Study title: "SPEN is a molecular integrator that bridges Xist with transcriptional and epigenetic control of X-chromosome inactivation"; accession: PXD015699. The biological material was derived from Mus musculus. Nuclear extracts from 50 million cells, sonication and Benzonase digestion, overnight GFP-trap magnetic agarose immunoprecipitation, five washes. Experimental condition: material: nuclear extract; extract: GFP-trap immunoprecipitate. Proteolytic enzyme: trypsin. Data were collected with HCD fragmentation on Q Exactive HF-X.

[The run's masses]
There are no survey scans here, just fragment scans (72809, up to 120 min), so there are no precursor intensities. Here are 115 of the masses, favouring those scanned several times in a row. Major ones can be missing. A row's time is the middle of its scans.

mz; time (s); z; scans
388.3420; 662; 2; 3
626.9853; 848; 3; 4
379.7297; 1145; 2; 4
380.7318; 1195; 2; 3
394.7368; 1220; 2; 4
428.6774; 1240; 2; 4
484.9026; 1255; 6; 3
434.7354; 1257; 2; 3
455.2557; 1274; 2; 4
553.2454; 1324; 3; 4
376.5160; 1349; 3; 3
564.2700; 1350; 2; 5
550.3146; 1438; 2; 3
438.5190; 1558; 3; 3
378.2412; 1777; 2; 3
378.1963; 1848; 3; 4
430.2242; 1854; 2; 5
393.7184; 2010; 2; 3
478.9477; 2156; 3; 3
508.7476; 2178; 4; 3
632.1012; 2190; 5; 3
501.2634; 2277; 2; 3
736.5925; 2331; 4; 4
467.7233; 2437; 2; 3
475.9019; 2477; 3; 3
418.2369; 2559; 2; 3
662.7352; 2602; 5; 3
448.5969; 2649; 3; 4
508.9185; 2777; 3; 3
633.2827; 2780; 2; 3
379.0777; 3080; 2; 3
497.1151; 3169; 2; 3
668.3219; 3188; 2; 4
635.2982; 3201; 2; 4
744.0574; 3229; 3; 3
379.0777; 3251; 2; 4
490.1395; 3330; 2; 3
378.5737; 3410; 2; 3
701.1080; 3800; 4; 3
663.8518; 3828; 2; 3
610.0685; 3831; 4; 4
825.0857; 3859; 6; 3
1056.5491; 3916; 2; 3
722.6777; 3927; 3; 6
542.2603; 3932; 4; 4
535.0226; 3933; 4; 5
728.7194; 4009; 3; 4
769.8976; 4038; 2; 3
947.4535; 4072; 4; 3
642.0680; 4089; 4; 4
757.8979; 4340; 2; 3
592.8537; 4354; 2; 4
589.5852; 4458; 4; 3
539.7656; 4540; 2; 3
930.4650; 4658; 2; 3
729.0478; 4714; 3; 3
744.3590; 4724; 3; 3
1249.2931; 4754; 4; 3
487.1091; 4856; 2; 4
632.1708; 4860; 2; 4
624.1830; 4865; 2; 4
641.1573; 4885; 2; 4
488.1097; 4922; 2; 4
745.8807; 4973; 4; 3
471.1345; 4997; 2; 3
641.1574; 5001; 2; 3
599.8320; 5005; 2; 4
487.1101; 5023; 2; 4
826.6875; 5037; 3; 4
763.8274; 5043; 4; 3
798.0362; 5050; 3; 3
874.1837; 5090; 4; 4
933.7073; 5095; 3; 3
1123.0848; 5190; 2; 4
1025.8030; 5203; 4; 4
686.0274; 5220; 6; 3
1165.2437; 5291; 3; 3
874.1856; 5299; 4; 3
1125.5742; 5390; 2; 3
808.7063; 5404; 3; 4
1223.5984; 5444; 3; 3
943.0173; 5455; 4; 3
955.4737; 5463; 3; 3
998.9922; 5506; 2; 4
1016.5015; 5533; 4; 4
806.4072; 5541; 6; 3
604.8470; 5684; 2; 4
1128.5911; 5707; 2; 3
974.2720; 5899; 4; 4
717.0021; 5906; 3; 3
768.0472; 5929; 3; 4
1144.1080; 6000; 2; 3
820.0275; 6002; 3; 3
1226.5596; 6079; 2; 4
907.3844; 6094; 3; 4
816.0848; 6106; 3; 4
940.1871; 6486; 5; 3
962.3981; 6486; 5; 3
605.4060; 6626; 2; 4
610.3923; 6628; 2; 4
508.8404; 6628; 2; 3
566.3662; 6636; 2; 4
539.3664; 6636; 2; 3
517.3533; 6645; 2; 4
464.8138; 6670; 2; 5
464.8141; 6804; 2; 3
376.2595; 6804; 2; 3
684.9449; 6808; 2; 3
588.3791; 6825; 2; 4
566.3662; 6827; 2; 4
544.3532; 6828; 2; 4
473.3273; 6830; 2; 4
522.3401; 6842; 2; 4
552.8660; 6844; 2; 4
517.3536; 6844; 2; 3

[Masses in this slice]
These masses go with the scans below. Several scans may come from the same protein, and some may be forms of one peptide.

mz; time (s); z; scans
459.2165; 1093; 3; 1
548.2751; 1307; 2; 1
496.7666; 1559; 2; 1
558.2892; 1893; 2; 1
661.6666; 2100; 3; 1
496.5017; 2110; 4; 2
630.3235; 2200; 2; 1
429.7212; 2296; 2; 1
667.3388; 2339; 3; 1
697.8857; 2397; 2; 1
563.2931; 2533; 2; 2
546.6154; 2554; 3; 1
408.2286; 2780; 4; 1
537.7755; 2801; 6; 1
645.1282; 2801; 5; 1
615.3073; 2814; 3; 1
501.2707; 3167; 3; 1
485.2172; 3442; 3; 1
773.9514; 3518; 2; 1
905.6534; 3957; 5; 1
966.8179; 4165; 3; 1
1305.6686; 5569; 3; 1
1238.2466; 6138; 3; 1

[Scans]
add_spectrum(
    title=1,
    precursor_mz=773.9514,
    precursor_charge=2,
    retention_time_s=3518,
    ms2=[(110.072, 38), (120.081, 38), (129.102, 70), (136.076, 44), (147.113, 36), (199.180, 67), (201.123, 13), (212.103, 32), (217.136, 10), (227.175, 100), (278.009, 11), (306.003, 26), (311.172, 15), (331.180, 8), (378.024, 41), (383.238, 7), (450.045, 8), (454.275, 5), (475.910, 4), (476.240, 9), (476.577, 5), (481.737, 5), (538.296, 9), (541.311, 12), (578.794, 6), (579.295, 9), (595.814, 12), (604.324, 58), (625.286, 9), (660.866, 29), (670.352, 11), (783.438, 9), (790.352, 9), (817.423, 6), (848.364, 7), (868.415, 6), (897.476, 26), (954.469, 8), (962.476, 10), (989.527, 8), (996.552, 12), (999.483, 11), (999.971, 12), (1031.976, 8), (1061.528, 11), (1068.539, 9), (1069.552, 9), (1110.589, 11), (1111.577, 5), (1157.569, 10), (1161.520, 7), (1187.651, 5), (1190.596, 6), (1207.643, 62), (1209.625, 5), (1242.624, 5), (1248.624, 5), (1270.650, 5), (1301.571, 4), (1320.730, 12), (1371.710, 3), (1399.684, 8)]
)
Peak identities: {"147.113": "y1+ +K", "383.238": "y3+ +HV", "454.275": "y4+ +A", "541.311": "y5+ +S", "670.352": "y6+ +E", "783.438": "y7+ +L", "897.476": "y8+ +N", "996.552": "y9+ +V", "1110.589": "y10+ +N", "1207.643": "y11+ +P", "604.324": "y11++", "1320.730": "y12+ +L", "660.866": "y12++", "227.175": "b2+ +II", "129.102": "y1-H2O+", "595.814": "y11-NH3++", "199.180": "a2+", "212.103": "internal-PN", "311.172": "internal-PNV", "538.296": "internal-PNVNL", "110.072": "imm(H)"}
Putative peptide: IILPNVNLESAHVK - very strong
Protein: Probable JmjC domain-containing histone demethylation protein 2C (Jmjd1c, Q69ZK6)

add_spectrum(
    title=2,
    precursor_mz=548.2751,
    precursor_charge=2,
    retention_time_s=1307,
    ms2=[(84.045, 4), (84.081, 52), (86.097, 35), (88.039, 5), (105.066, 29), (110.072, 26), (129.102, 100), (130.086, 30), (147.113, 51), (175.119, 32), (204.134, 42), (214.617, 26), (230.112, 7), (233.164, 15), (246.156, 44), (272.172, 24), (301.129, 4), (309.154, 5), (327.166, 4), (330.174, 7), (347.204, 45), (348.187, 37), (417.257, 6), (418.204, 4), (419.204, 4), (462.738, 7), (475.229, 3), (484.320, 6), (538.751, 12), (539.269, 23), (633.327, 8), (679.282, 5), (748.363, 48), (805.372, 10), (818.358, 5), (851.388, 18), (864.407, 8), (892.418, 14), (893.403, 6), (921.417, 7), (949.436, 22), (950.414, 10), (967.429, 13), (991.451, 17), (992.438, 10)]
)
Peak identities: {"147.113": "y1+ +K", "204.134": "y2+ +G", "348.187": "y4+ +GS", "679.282": "y7+ +SED", "418.204": "y8++ +R", "417.257": "b3+ +FLR", "633.327": "b5+ +SE", "748.363": "b6+ +D", "805.372": "b7+ +G", "892.418": "b8+ +S", "949.436": "b9+ +G", "475.229": "b9++", "129.102": "y1-H2O+", "130.086": "y1-NH3+", "330.174": "y4-H2O+", "818.358": "y8-NH3+", "233.164": "a2+", "539.269": "prec-H2O++", "84.045": "imm(E-H2O)", "84.081": "imm(K-NH3)", "86.097": "imm(L/I)", "88.039": "imm(D)"}
Putative peptide: FLRSEDGSGK - very strong
Protein: Hexokinase-2 (Hk2, O08528)

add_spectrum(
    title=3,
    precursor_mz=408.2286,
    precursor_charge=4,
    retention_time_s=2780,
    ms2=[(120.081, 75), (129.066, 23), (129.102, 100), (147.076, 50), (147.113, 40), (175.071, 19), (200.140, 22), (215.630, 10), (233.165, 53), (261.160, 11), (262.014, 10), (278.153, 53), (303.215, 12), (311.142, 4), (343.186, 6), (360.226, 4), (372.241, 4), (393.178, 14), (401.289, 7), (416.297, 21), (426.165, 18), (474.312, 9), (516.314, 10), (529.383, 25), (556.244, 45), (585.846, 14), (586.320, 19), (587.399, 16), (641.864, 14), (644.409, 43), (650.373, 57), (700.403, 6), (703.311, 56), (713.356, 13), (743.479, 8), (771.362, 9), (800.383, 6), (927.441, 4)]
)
Peak identities: {"147.113": "y1+ +K", "303.215": "y2+ +R", "416.297": "y3+ +I", "529.383": "y4+ +L", "644.409": "y5+ +D", "743.479": "y6+ +V", "372.241": "y6++", "585.846": "y10++", "650.373": "y11++ +E", "175.071": "b2+ +SS", "129.102": "y1-H2O+", "200.140": "y3-NH3++", "641.864": "y11-NH3++", "147.076": "a2+"}
Putative peptide: SSGVEGRDVVDLIRK - very strong
Protein: Hexokinase-2 (Hk2, O08528)

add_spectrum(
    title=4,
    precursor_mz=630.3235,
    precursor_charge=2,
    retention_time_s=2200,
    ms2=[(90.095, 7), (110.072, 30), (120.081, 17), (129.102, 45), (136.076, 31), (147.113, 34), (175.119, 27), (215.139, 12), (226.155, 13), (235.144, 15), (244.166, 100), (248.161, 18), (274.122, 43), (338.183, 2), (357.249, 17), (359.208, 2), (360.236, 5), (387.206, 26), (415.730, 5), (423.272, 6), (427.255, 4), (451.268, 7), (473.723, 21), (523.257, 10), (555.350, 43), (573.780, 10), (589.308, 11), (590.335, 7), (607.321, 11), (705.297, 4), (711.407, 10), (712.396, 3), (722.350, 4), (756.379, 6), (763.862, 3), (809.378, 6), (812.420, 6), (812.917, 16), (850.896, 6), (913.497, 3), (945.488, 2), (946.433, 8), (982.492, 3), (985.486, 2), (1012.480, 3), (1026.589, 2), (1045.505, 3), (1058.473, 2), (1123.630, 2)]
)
Peak identities: {"147.113": "y1+ +K", "248.161": "y2+ +T", "555.350": "y5+ +PPL", "722.350": "y6+ +S[Phospho]", "809.378": "y7+ +S", "946.433": "y8+ +H", "473.723": "y8++", "1045.505": "y9+ +V", "523.257": "y9++", "573.780": "y10++ +T", "215.139": "b2+ +IT", "451.268": "b4+ +VH", "705.297": "b6+ +SS[Phospho]", "1012.480": "b9+ +PPL", "129.102": "y1-H2O+", "711.407": "y7-H3PO4+", "607.321": "b6-H3PO4+", "423.272": "a4+", "338.183": "internal-TVH", "110.072": "imm(H)"}
Putative peptide: ITVHSS[Phospho]PPLTK - strong
Protein: Probable JmjC domain-containing histone demethylation protein 2C (Jmjd1c, Q69ZK6)

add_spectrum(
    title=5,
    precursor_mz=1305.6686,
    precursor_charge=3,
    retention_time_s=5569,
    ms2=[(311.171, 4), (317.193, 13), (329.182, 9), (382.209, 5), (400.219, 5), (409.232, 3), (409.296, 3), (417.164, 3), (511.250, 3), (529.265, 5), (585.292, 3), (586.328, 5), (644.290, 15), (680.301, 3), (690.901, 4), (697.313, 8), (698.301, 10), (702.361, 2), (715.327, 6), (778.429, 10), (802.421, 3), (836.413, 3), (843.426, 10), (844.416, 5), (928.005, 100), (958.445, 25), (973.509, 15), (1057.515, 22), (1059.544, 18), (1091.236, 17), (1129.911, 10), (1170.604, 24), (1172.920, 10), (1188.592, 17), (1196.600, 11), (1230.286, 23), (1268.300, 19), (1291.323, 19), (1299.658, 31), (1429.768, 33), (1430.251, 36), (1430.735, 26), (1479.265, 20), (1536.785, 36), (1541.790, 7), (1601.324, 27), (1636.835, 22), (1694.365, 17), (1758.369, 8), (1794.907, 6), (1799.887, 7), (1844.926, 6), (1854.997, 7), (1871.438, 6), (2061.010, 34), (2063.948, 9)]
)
Peak identities: {"317.193": "y3+ +AAR", "973.509": "y10+", "778.429": "y15++", "1854.997": "y18+ +GLE", "928.005": "y18++", "1429.768": "y26++", "1479.265": "y27++ +V", "1536.785": "y28++ +D", "1758.369": "y32++", "329.182": "b3+ +LNT", "400.219": "b4+ +A", "529.265": "b5+ +E", "644.290": "b6+ +D", "715.327": "b7+ +A", "843.426": "b8+ +K", "958.445": "b9+ +D", "1057.515": "b10+ +V", "1170.604": "b11+ +I", "2061.010": "b18+", "1799.887": "b33++", "585.292": "y6-NH3+", "311.171": "b3-H2O+", "382.209": "b4-H2O+", "511.250": "b5-H2O+", "697.313": "b7-H2O+", "698.301": "b7-NH3+", "1299.658": "prec-H2O+++", "417.164": "internal-TAED"}
Putative peptide: LNTAEDAKDVIKEIEEFDGLEALRLEGNTVGVEAAR - strong
Protein: Ran GTPase-activating protein 1 (Rangap1, P46061)

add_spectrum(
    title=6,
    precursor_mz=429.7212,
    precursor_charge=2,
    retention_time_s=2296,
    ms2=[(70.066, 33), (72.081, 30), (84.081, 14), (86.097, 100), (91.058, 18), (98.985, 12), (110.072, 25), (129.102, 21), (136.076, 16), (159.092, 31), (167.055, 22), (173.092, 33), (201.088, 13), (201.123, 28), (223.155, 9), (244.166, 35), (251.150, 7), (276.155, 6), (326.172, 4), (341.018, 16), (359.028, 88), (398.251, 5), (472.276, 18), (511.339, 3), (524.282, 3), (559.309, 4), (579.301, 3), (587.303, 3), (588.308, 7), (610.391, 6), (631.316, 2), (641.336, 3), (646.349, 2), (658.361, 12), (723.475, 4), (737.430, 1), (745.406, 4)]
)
Peak identities: {"276.155": "y2+ +EK", "472.276": "y4+ +PV", "658.361": "y5+ +W", "201.088": "b2+ +AE", "129.102": "y1-H2O+", "641.336": "y5-NH3+", "173.092": "a2+", "326.172": "internal-PVE", "70.066": "imm(P)", "72.081": "imm(V)", "84.081": "imm(K-NH3)", "159.092": "imm(W)"}
Putative peptide: AEWPVEK - strong
Protein: Probable JmjC domain-containing histone demethylation protein 2C (Jmjd1c, Q69ZK6)

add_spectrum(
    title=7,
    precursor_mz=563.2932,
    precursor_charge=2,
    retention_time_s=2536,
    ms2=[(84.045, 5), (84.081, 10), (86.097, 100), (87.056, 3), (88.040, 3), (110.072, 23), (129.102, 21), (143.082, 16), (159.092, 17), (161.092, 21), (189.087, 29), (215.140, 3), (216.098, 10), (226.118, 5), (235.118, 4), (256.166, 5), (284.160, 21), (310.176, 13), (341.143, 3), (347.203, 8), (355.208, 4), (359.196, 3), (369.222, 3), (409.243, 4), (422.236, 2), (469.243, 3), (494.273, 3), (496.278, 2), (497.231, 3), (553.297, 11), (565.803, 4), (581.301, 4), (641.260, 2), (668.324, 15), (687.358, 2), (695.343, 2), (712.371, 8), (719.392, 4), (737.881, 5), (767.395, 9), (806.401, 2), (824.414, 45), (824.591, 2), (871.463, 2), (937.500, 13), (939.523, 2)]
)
Peak identities: {"310.176": "y2+ +YK", "409.243": "y3+ +V", "496.278": "y4+ +S", "553.297": "y5+ +G", "668.324": "y6+ +D", "767.395": "y7+ +V", "824.414": "y8+ +G", "937.500": "y9+ +I", "189.087": "b2+ +ST", "359.196": "b4+ +IG", "129.102": "y1-H2O+", "806.401": "y8-H2O+", "284.160": "b3-H2O+", "161.092": "a2+", "215.140": "internal-TI", "84.081": "imm(K-NH3)", "86.097": "imm(L/I)", "88.040": "imm(D)"}
Putative peptide: STIGVDGSVYK - very strong
Protein: Hexokinase-2 (Hk2, O08528)

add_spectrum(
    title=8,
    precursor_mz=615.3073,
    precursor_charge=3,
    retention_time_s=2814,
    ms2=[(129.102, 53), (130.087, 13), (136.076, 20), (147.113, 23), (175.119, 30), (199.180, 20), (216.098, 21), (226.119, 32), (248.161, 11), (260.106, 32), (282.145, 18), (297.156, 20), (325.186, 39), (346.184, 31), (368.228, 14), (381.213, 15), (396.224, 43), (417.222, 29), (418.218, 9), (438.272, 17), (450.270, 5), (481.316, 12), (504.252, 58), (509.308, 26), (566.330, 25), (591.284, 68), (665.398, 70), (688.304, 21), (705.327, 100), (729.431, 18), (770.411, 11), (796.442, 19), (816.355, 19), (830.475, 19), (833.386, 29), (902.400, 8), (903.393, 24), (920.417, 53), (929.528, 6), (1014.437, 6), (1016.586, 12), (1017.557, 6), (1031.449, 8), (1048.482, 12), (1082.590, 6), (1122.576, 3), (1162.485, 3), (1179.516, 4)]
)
Peak identities: {"175.119": "y1+ +R", "346.184": "y3+ +GN", "417.222": "y4+ +A", "504.252": "y5+ +S", "591.284": "y6+ +S", "705.327": "y7+ +N", "833.386": "y8+ +Q", "920.417": "y9+ +S", "1048.482": "y10+ +Q", "1179.516": "y11+ +M", "297.156": "b3+ +APQ", "396.224": "b4+ +V", "509.308": "b5+ +I", "566.330": "b6+ +G", "665.398": "b7+ +V", "796.442": "b8+ +M", "688.304": "y7-NH3+", "816.355": "y8-NH3+", "902.400": "y9-H2O+", "903.393": "y9-NH3+", "1031.449": "y10-NH3+", "1162.485": "y11-NH3+", "368.228": "a4+", "481.316": "a5+", "216.098": "internal-QS", "226.119": "internal-PQ", "260.106": "internal-MQ", "325.186": "internal-PQV", "438.272": "internal-PQVI"}
Putative peptide: APQVIGVMQSQNSSAGNR - very strong
Protein: Cleavage and polyadenylation specificity factor subunit 4 (Cpsf4, Q8BQZ5)

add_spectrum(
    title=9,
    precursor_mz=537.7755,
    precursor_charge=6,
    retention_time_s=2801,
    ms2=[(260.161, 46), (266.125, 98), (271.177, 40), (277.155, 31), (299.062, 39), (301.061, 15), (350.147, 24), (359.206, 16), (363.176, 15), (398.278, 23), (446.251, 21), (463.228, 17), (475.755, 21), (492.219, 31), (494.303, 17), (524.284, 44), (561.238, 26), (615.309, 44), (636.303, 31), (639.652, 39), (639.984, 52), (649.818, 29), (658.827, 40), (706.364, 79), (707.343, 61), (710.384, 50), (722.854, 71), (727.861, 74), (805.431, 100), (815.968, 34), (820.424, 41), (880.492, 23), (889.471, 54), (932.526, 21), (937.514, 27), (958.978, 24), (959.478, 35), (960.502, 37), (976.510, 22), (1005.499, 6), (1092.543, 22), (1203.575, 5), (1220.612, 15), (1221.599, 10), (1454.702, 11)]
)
Peak identities: {"524.284": "y4+", "710.384": "y6+ +SV", "1005.499": "y9+ +ASH", "1092.543": "y10+ +S", "1220.612": "y11+ +Q", "1454.702": "y13+ +PH", "727.861": "y13++", "958.978": "y17++", "639.652": "y17+++", "266.125": "b2+ +HQ", "363.176": "b3+ +P", "492.219": "b4+ +E", "1203.575": "y11-NH3+", "561.238": "b5-H2O+", "350.147": "internal-PDH", "398.278": "internal-LVGK", "463.228": "internal-IPDH", "639.984": "y17+++ iso1", "959.478": "y17++ iso1"}
Putative peptide: HQPESESLVGKIPDHLPHQSASHSVTTFR - strong
Protein: Probable JmjC domain-containing histone demethylation protein 2C (Jmjd1c, Q69ZK6)
Likely also present: VGVLAASMEAK, charge 2, m/z 538.29; its peaks: y6+ 636.303, y7+ 707.343, y8+ 820.424, y10+ 976.510

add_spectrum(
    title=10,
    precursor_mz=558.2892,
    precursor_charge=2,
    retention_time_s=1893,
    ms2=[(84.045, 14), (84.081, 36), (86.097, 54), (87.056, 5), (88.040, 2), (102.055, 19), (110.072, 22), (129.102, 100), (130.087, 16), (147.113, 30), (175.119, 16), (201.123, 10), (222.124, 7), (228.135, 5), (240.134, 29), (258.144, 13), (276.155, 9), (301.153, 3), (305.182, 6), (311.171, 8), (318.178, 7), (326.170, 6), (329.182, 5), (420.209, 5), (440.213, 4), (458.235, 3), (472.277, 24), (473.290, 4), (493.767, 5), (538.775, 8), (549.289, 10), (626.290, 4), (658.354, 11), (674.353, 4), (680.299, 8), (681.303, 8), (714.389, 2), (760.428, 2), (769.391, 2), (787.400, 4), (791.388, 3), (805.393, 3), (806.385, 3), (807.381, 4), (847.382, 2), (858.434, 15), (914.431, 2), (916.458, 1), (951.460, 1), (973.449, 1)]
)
Compared with scan 6, this peptide measures about 257.14 Da heavier. Shared peaks include scan 6's y2+, y4+ and y5+.
Peak identities: {"147.113": "y1+ +K", "276.155": "y2+ +E", "472.277": "y4+ +PV", "658.354": "y5+ +W", "787.400": "y6+ +E", "858.434": "y7+ +A", "493.767": "y8++ +K", "258.144": "b2+ +EK", "329.182": "b3+ +A", "129.102": "y1-H2O+", "130.087": "y1-NH3+", "769.391": "y6-H2O+", "240.134": "b2-H2O+", "311.171": "b3-H2O+", "440.213": "b4-H2O+", "626.290": "b5-H2O+", "951.460": "b8-H2O+", "102.055": "a1+", "549.289": "prec-H2O++", "326.170": "internal-PVE", "84.045": "imm(E-H2O)", "84.081": "imm(K-NH3)"}
Putative peptide: EKAEWPVEK - very strong
Protein: Probable JmjC domain-containing histone demethylation protein 2C (Jmjd1c, Q69ZK6)

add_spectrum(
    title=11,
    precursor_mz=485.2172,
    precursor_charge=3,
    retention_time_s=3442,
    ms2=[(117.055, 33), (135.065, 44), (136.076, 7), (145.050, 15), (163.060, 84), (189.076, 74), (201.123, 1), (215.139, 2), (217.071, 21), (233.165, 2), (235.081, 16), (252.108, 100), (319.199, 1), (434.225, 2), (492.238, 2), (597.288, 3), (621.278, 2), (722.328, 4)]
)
Peak identities: {"492.238": "y3+ +MWR", "621.278": "y4+ +E", "722.328": "y5+ +T"}
Putative peptide: NSSDQSLTEMWR - strong
Protein: Probable JmjC domain-containing histone demethylation protein 2C (Jmjd1c, Q69ZK6)

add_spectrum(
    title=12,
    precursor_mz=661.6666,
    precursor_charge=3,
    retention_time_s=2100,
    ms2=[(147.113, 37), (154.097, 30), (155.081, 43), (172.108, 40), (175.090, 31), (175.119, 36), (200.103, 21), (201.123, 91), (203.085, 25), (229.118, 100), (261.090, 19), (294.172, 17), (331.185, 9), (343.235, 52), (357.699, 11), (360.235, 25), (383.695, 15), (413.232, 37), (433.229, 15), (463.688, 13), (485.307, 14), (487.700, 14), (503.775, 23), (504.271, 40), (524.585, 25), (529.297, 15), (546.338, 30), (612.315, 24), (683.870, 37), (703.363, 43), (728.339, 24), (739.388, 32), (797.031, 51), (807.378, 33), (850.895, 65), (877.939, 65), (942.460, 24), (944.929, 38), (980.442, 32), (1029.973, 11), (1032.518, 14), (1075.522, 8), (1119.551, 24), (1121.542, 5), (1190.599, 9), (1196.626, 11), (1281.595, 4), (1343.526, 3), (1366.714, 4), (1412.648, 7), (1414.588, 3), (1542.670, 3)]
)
Peak identities: {"147.113": "y1+ +K", "343.235": "y3+ +PV", "485.307": "y5+ +AA", "1196.626": "y11+", "683.870": "y13++ +GL", "877.939": "y16++ +MEQ", "942.460": "y17++ +E", "229.118": "b2+ +VE", "739.388": "y14-NH3++", "201.123": "a2+"}
Putative peptide: VEMEQGLSKETHEAAPVK - strong
Protein: Hexokinase-2 (Hk2, O08528)
Likely also present: MASSELSSGPVEK, charge 2, m/z 661.32; its peaks: b2+ 203.085, y5+ 529.297, y7+ 703.363, y10+ 1032.518, y11+ 1119.551

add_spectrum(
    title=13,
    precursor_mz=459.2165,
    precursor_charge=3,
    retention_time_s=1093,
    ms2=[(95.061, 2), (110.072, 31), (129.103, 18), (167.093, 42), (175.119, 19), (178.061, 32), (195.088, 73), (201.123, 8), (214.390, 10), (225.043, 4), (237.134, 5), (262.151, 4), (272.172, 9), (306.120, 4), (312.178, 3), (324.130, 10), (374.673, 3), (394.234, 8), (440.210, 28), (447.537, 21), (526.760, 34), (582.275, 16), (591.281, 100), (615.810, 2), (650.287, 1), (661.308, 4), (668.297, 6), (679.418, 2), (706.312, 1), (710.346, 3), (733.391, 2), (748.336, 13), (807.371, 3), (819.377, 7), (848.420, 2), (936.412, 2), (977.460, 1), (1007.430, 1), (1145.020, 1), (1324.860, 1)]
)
Peak identities: {"175.119": "y1+ +R", "262.151": "y2+ +S", "668.297": "y5+ +ENY", "526.760": "y8++ +VER", "591.281": "y9++ +E", "440.210": "y10+++ +H", "195.088": "b2+ +GH", "324.130": "b3+ +E", "650.287": "y5-H2O+", "807.371": "y6-NH3+", "936.412": "y7-NH3+", "582.275": "y9-H2O++", "306.120": "b3-H2O+", "819.377": "b7-H2O+", "167.093": "a2+", "110.072": "imm(H)"}
Putative peptide: GHEVERENYSR - very strong
Protein: Probable JmjC domain-containing histone demethylation protein 2C (Jmjd1c, Q69ZK6)

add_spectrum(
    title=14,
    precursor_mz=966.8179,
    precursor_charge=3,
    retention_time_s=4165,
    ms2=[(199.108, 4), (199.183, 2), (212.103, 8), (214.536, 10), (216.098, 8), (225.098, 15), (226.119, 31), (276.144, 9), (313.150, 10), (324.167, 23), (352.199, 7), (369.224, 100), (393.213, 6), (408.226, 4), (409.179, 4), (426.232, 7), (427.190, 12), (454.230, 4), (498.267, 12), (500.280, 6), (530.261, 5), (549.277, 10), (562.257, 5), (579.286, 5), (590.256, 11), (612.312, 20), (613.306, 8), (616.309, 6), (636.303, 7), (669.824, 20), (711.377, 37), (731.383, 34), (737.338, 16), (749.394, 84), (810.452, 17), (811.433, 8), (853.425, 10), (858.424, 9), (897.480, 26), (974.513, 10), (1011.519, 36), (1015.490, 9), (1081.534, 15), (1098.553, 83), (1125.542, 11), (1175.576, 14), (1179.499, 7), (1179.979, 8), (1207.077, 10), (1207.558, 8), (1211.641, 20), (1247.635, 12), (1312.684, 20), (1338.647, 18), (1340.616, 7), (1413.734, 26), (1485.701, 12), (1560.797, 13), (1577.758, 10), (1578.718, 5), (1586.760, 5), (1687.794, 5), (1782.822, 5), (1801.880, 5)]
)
Peak identities: {"369.224": "y3+ +PPR", "498.267": "y4+ +E", "612.312": "y5+ +N", "711.377": "y6+ +V", "810.452": "y7+ +V", "897.480": "y8+ +S", "1011.519": "y9+ +N", "1098.553": "y10+ +S", "1211.641": "y11+ +L", "1312.684": "y12+ +T", "1413.734": "y13+ +T", "1560.797": "y14+ +F", "225.098": "b2+ +HS", "324.167": "b3+ +V", "549.277": "b5+ +PQ", "636.303": "b6+ +S", "749.394": "b7+ +L", "974.513": "b9+ +PQ", "1175.576": "b11+ +SN", "1338.647": "b12+ +Y", "669.824": "b12++", "1485.701": "b13+ +F", "1586.760": "b14+ +T", "1687.794": "b15+ +T", "352.199": "y3-NH3+", "1081.534": "y10-NH3+", "853.425": "y15-H2O++", "731.383": "b7-H2O+", "579.286": "b11-H2O++", "216.098": "internal-QS", "226.119": "internal-PQ", "313.150": "internal-PQS", "426.232": "internal-PQSL", "427.190": "internal-PQSN", "590.256": "internal-PQSNY"}
Putative peptide: HSVPQSLPQSNYFTTLSNSVVNEPPR - very strong
Protein: Probable JmjC domain-containing histone demethylation protein 2C (Jmjd1c, Q69ZK6)

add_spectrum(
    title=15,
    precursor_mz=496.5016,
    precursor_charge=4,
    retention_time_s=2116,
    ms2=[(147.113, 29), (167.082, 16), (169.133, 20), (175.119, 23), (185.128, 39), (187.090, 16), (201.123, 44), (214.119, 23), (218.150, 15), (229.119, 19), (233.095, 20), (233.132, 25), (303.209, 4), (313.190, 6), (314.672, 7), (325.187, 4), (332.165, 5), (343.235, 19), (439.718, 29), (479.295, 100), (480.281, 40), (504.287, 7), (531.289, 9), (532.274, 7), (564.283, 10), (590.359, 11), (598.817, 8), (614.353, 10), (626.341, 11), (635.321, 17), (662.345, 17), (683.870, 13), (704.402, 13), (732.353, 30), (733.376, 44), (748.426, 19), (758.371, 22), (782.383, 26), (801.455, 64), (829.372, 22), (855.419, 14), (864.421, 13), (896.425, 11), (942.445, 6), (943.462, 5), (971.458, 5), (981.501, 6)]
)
The same neutral mass as scan 12, in a different charge state and at about the same time. Shared peaks include scan 12's b2+, y1+, y3+ and y13++.
Peak identities: {"147.113": "y1+ +K", "343.235": "y3+ +PV", "614.353": "y6+ +EAA", "981.501": "y9+ +ETH", "598.817": "y11++ +SK", "683.870": "y13++ +GL", "229.119": "b2+ +VE", "201.123": "a2+", "332.165": "a3+"}
Putative peptide: VEMEQGLSKETHEAAPVK - strong
Protein: Hexokinase-2 (Hk2, O08528)

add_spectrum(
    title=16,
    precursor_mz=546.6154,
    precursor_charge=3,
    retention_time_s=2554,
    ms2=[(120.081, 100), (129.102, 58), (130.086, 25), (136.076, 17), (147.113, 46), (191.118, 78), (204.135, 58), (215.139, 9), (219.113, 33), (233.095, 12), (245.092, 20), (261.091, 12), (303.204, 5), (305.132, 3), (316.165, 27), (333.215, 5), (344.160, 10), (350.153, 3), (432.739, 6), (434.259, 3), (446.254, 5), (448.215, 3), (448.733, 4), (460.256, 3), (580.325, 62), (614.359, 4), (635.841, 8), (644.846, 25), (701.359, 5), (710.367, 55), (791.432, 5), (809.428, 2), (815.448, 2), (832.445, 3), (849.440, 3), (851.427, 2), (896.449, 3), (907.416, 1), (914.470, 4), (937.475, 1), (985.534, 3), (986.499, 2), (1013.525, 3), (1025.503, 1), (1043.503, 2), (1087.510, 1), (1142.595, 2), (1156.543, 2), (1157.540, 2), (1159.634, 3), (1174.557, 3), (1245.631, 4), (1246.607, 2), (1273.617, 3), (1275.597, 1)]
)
Peak identities: {"147.113": "y1+ +K", "333.215": "y3+ +SV", "434.259": "y4+ +T", "1159.634": "y11+", "580.325": "y11++", "644.846": "y12++ +E", "710.367": "y13++ +M", "219.113": "b2+ +AF", "350.153": "b3+ +M", "129.102": "y1-H2O+", "130.086": "y1-NH3+", "635.841": "y12-H2O++", "701.359": "y13-H2O++", "191.118": "a2+", "233.095": "internal-ME-CO", "261.091": "internal-ME", "120.081": "imm(F)"}
Putative peptide: AFMEPLRSNASTSVK - strong
Protein: Probable JmjC domain-containing histone demethylation protein 2C (Jmjd1c, Q69ZK6)

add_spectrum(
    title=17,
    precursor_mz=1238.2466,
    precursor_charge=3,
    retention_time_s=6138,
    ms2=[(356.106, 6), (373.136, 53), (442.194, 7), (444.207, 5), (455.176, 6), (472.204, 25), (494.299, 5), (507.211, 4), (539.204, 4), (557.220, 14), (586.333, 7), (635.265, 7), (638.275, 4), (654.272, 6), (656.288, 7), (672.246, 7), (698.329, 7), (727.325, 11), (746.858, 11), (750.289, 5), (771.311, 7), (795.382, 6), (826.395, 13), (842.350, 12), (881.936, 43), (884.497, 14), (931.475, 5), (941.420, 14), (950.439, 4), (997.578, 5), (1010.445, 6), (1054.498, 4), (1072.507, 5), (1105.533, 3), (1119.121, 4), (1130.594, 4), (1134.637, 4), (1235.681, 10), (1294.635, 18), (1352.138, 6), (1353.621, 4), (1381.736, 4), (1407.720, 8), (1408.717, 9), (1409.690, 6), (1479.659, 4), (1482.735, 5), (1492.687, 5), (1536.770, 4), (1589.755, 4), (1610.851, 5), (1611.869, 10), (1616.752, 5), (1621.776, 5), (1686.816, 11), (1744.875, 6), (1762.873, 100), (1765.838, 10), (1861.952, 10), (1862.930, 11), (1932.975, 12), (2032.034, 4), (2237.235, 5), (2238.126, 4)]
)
Peak identities: {"494.299": "y4+", "884.497": "y8+", "997.578": "y9+ +I", "1134.637": "y10+ +H", "1235.681": "y11+ +T", "1407.720": "y13+ +GD", "1536.770": "y14+ +E", "1762.873": "y16+ +PE", "881.936": "y16++", "1861.952": "y17+ +V", "931.475": "y17++", "1932.975": "y18+ +A", "2032.034": "y19+ +V", "1294.635": "y24++", "1352.138": "y25++ +D", "373.136": "b3+ +DQE", "472.204": "b4+ +V", "635.265": "b5+ +Y", "750.289": "b6+ +D", "1010.445": "b8+ +FI", "1744.875": "y16-H2O+", "356.106": "b3-NH3+", "455.176": "b4-NH3+", "444.207": "a4+", "442.194": "internal-PNTE", "507.211": "internal-EVYD", "557.220": "internal-PNTED", "656.288": "internal-PNTEDV", "1408.717": "y13+ iso1"}
Putative peptide: DQEVYDFIDPNTEDVAVPEEGDTHIGSFVSFLK - very strong
Protein: Leucine-rich repeat and calponin homology domain-containing protein 2 (Lrch2, Q3UMG5)

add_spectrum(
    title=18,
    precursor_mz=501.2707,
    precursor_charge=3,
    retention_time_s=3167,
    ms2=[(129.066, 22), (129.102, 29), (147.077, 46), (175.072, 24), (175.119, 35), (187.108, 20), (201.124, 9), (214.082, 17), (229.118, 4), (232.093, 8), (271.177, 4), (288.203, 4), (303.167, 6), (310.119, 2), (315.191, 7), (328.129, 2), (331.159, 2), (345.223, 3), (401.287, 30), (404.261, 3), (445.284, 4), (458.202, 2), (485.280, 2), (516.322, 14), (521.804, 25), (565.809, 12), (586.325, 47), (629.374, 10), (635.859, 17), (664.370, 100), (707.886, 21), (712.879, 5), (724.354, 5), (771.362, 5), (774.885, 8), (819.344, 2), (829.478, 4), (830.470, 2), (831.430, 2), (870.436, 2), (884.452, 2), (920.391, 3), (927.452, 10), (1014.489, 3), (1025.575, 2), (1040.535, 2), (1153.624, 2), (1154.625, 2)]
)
Compared with scan 3, the neutral mass is about 128.10 Da lighter. Recurring here: that scan's b2+. Shifted by that mass, divided by the ion's charge: that scan's y2+ to 175.119 (y1+ here), y3+ to 288.203 (y2+ here), y4+ to 401.287 (y3+ here), y10++ to 521.804 (y9++ here), y11++ to 586.325 (y10++ here).
Peak identities: {"175.119": "y1+ +R", "288.203": "y2+ +I", "401.287": "y3+ +L", "829.478": "y7+", "521.804": "y9++ +GR", "586.325": "y10++ +E", "635.859": "y11++ +V", "664.370": "y12++ +G", "707.886": "y13++ +S", "175.072": "b2+ +SS", "232.093": "b3+ +G", "331.159": "b4+ +V", "271.177": "y2-NH3+", "1025.575": "y9-NH3+", "1153.624": "y10-H2O+", "1154.625": "y10-NH3+", "214.082": "b3-H2O+", "147.077": "a2+", "303.167": "a4+", "201.124": "internal-VE-CO", "229.118": "internal-VE", "458.202": "internal-EGRD"}
Putative peptide: SSGVEGRDVVDLIR - very strong
Protein: Hexokinase-2 (Hk2, O08528)

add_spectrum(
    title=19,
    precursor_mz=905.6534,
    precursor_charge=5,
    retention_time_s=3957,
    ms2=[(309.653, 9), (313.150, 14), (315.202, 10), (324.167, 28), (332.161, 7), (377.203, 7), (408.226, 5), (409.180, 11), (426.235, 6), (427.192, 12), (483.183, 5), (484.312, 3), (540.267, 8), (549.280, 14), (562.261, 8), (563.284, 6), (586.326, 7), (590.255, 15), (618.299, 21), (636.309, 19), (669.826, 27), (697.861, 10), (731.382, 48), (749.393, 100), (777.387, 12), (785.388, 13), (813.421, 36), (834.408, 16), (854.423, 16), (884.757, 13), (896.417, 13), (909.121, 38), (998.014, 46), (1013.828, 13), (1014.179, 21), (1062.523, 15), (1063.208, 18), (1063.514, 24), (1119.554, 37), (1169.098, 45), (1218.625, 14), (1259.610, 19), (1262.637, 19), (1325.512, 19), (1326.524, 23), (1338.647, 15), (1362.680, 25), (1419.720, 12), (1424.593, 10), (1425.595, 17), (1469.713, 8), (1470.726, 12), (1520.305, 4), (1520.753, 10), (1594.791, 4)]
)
Against scan 14, this peptide measures about 1625.80 Da heavier. Recurring here: that scan's b3+, b5+, b6+, b7+, b12+ and b12++.
Peak identities: {"377.203": "y3+ +TEK", "540.267": "y4+ +Y", "854.423": "y7+ +SNI", "697.861": "y12++", "998.014": "y17++", "1062.523": "y18++ +E", "1119.554": "y19++ +N", "1169.098": "y20++ +V", "1218.625": "y21++ +V", "324.167": "b3+ +HSV", "549.280": "b5+ +PQ", "636.309": "b6+ +S", "749.393": "b7+ +L", "1338.647": "b12+", "669.826": "b12++", "1362.680": "b25++", "618.299": "b6-H2O+", "309.653": "b6-H2O++", "731.382": "b7-H2O+", "313.150": "internal-PQS", "426.235": "internal-PQSL", "427.192": "internal-PQSN", "590.255": "internal-PQSNY"}
Putative peptide: HSVPQSLPQSNYFTTLSNSVVNEPPRSYPSKEVSNIYTEK - strong
Protein: Probable JmjC domain-containing histone demethylation protein 2C (Jmjd1c, Q69ZK6)

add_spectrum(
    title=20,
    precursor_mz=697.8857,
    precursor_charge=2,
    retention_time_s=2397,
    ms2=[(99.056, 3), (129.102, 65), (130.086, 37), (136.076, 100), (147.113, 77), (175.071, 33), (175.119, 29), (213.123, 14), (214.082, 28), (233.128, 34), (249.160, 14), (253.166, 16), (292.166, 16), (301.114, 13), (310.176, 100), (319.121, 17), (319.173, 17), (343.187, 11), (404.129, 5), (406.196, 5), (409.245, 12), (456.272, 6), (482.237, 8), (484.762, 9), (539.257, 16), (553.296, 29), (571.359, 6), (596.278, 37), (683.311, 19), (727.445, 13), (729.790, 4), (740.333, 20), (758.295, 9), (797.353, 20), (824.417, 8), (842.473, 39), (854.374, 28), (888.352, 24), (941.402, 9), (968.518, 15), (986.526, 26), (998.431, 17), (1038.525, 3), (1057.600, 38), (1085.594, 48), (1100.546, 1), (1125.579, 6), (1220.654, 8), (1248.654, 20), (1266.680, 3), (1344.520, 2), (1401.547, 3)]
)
Against scan 7, this peptide measures about 269.19 Da heavier. Shared peaks include scan 7's y2+, y3+, y5+ and y8+.
Peak identities: {"147.113": "y1+ +K", "310.176": "y2+ +Y", "409.245": "y3+ +V", "553.296": "y5+ +GS", "824.417": "y8+ +GVD", "1125.579": "y11+ +STI", "571.359": "b5+", "727.445": "b7+ +GV", "842.473": "b8+ +D", "986.526": "b10+ +GS", "1085.594": "b11+ +V", "1248.654": "b12+ +Y", "129.102": "y1-H2O+", "130.086": "y1-NH3+", "292.166": "y2-H2O+", "253.166": "b2-NH3+", "968.518": "b10-H2O+", "484.762": "b10-H2O++", "1057.600": "a11+", "136.076": "imm(Y)"}
Putative peptide: LRSTIGVDGSVYK - very strong
Protein: Hexokinase-2 (Hk2, O08528)

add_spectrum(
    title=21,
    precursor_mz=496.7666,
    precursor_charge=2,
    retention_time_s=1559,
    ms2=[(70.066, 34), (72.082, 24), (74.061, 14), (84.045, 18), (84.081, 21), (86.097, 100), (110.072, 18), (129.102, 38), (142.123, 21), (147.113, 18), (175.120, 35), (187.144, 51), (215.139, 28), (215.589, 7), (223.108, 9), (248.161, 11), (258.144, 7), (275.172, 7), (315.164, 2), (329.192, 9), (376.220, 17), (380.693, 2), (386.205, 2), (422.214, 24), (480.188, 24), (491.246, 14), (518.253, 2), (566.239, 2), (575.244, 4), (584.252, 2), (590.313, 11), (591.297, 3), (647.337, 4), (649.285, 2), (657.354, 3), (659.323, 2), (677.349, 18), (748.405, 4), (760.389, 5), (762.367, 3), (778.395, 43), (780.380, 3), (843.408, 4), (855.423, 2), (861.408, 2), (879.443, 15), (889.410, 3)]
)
Peak identities: {"147.113": "y1+ +K", "275.172": "y2+ +Q", "376.220": "y3+ +T", "491.246": "y4+ +D", "590.313": "y5+ +V", "677.349": "y6+ +S", "778.395": "y7+ +T", "879.443": "y8+ +T", "215.139": "b2+ +LT", "129.102": "y1-H2O+", "258.144": "y2-NH3+", "760.389": "y7-H2O+", "380.693": "y7-H2O++", "187.144": "a2+", "72.082": "imm(V)", "74.061": "imm(T)", "84.045": "imm(Q-NH3)", "84.081": "imm(K-NH3)", "86.097": "imm(L/I)"}
Putative peptide: LTTSVDTQK - very strong
Protein: Probable JmjC domain-containing histone demethylation protein 2C (Jmjd1c, Q69ZK6)

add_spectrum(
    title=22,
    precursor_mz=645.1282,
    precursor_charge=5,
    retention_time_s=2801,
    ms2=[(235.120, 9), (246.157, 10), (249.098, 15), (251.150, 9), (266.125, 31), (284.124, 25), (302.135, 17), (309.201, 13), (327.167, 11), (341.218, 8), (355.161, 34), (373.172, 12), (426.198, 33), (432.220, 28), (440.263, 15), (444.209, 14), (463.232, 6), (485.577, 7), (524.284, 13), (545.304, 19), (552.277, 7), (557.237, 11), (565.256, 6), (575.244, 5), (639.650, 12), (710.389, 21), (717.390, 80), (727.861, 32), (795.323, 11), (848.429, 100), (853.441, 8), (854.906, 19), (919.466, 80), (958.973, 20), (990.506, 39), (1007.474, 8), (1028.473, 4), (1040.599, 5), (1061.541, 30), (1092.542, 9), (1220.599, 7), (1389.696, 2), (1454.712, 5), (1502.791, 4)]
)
Same neutral mass as scan 9, at another charge and at about the same time. Shared peaks include scan 9's y4+, y6+, y10+, y11+, y13+, y13++, y17++ and y17+++.
Peak identities: {"524.284": "y4+", "710.389": "y6+ +SV", "1092.542": "y10+", "1220.599": "y11+ +Q", "1454.712": "y13+ +PH", "727.861": "y13++", "485.577": "y13+++", "958.973": "y17++", "639.650": "y17+++", "266.125": "b2+ +HQ", "795.323": "b7+", "1007.474": "b9+ +LV", "552.277": "b15+++", "249.098": "b2-NH3+", "355.161": "internal-QPE", "463.232": "internal-IPDH"}
Putative peptide: HQPESESLVGKIPDHLPHQSASHSVTTFR - strong
Protein: Probable JmjC domain-containing histone demethylation protein 2C (Jmjd1c, Q69ZK6)

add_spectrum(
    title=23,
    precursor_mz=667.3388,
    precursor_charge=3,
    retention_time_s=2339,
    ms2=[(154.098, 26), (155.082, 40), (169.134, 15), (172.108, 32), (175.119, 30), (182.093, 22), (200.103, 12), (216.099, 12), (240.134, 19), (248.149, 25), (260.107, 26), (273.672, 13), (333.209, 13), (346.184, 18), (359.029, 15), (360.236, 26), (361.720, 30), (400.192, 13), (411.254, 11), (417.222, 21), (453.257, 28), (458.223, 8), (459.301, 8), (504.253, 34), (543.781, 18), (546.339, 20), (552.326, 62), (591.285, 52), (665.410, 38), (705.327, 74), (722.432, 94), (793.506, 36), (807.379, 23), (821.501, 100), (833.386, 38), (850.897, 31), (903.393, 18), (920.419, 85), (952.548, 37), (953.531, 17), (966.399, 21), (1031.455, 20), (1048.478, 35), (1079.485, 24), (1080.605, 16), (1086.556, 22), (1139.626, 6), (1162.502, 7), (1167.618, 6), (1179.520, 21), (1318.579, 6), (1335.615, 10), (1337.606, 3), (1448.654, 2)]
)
Against scan 8, the neutral mass is about 156.09 Da heavier. Shared peaks include that scan's y4+, y5+, y6+, y7+, y8+, y9+, y10+ and y11+. Moved by the same mass: that scan's b3+ to 453.257 (b4+ here), b4+ to 552.326 (b5+ here), b5+ to 665.410 (b6+ here), b6+ to 722.432 (b7+ here), b7+ to 821.501 (b8+ here).
Peak identities: {"175.119": "y1+ +R", "346.184": "y3+ +GN", "417.222": "y4+ +A", "504.253": "y5+ +S", "591.285": "y6+ +S", "705.327": "y7+ +N", "833.386": "y8+ +Q", "920.419": "y9+ +S", "1048.478": "y10+ +Q", "1179.520": "y11+ +M", "1335.615": "y13+ +GV", "453.257": "b4+", "552.326": "b5+ +V", "665.410": "b6+ +I", "333.209": "b6++", "722.432": "b7+ +G", "361.720": "b7++", "821.501": "b8+ +V", "411.254": "b8++", "952.548": "b9+ +M", "1080.605": "b10+ +Q", "400.192": "y4-NH3+", "903.393": "y9-NH3+", "1031.455": "y10-NH3+", "1162.502": "y11-NH3+", "1318.579": "y13-NH3+", "154.098": "b3-H2O++", "793.506": "a8+", "216.099": "internal-QS", "260.107": "internal-MQ"}
Putative peptide: RAPQVIGVMQSQNSSAGNR - very strong
Protein: Cleavage and polyadenylation specificity factor subunit 4 (Cpsf4, Q8BQZ5)

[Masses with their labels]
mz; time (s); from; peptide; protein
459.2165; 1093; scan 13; GHEVERENYSR; Jmjd1c
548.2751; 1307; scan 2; FLRSEDGSGK; Hk2
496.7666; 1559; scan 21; LTTSVDTQK; Jmjd1c
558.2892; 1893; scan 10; EKAEWPVEK; Jmjd1c
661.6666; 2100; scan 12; VEMEQGLSKETHEAAPVK; Hk2
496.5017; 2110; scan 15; VEMEQGLSKETHEAAPVK; Hk2
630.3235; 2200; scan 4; ITVHSS[Phospho]PPLTK; Jmjd1c
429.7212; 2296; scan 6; AEWPVEK; Jmjd1c
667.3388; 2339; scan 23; RAPQVIGVMQSQNSSAGNR; Cpsf4
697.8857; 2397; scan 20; LRSTIGVDGSVYK; Hk2
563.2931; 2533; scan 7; STIGVDGSVYK; Hk2
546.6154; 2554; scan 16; AFMEPLRSNASTSVK; Jmjd1c
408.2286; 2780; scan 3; SSGVEGRDVVDLIRK; Hk2
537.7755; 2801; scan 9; HQPESESLVGKIPDHLPHQSASHSVTTFR; Jmjd1c
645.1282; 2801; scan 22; HQPESESLVGKIPDHLPHQSASHSVTTFR; Jmjd1c
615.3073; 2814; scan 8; APQVIGVMQSQNSSAGNR; Cpsf4
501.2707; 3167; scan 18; SSGVEGRDVVDLIR; Hk2
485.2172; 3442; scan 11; NSSDQSLTEMWR; Jmjd1c
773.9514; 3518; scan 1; IILPNVNLESAHVK; Jmjd1c
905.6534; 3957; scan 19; HSVPQSLPQSNYFTTLSNSVVNEPPRSYPSKEVSNIYTEK; Jmjd1c
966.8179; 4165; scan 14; HSVPQSLPQSNYFTTLSNSVVNEPPR; Jmjd1c
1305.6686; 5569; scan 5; LNTAEDAKDVIKEIEEFDGLEALRLEGNTVGVEAAR; Rangap1
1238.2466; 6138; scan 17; DQEVYDFIDPNTEDVAVPEEGDTHIGSFVSFLK; Lrch2

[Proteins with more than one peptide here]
- Scans 1, 4, 6, 9, 10, 11, 13, 14, 16, 19, 21 and 22: 11 peptides of Probable JmjC domain-containing histone demethylation protein 2C (Jmjd1c, Q69ZK6). These scans cover residues 446-454, 757-767, 781-795, 854-864, 895-934, 963-991, 1077-1088, 1096-1104 and 1164-1177 of its 2350 residues.
- Scans 2, 3, 7, 12, 15, 18 and 20: 6 peptides of Hexokinase-2 (Hk2, O08528). These scans cover residues 177-191, 406-418, 442-451 and 493-510 of its 917 residues.
- Scans 8 and 23: 2 peptides of Cleavage and polyadenylation specificity factor subunit 4 (Cpsf4, Q8BQZ5). These scans cover residues 159-177 of its 211 residues.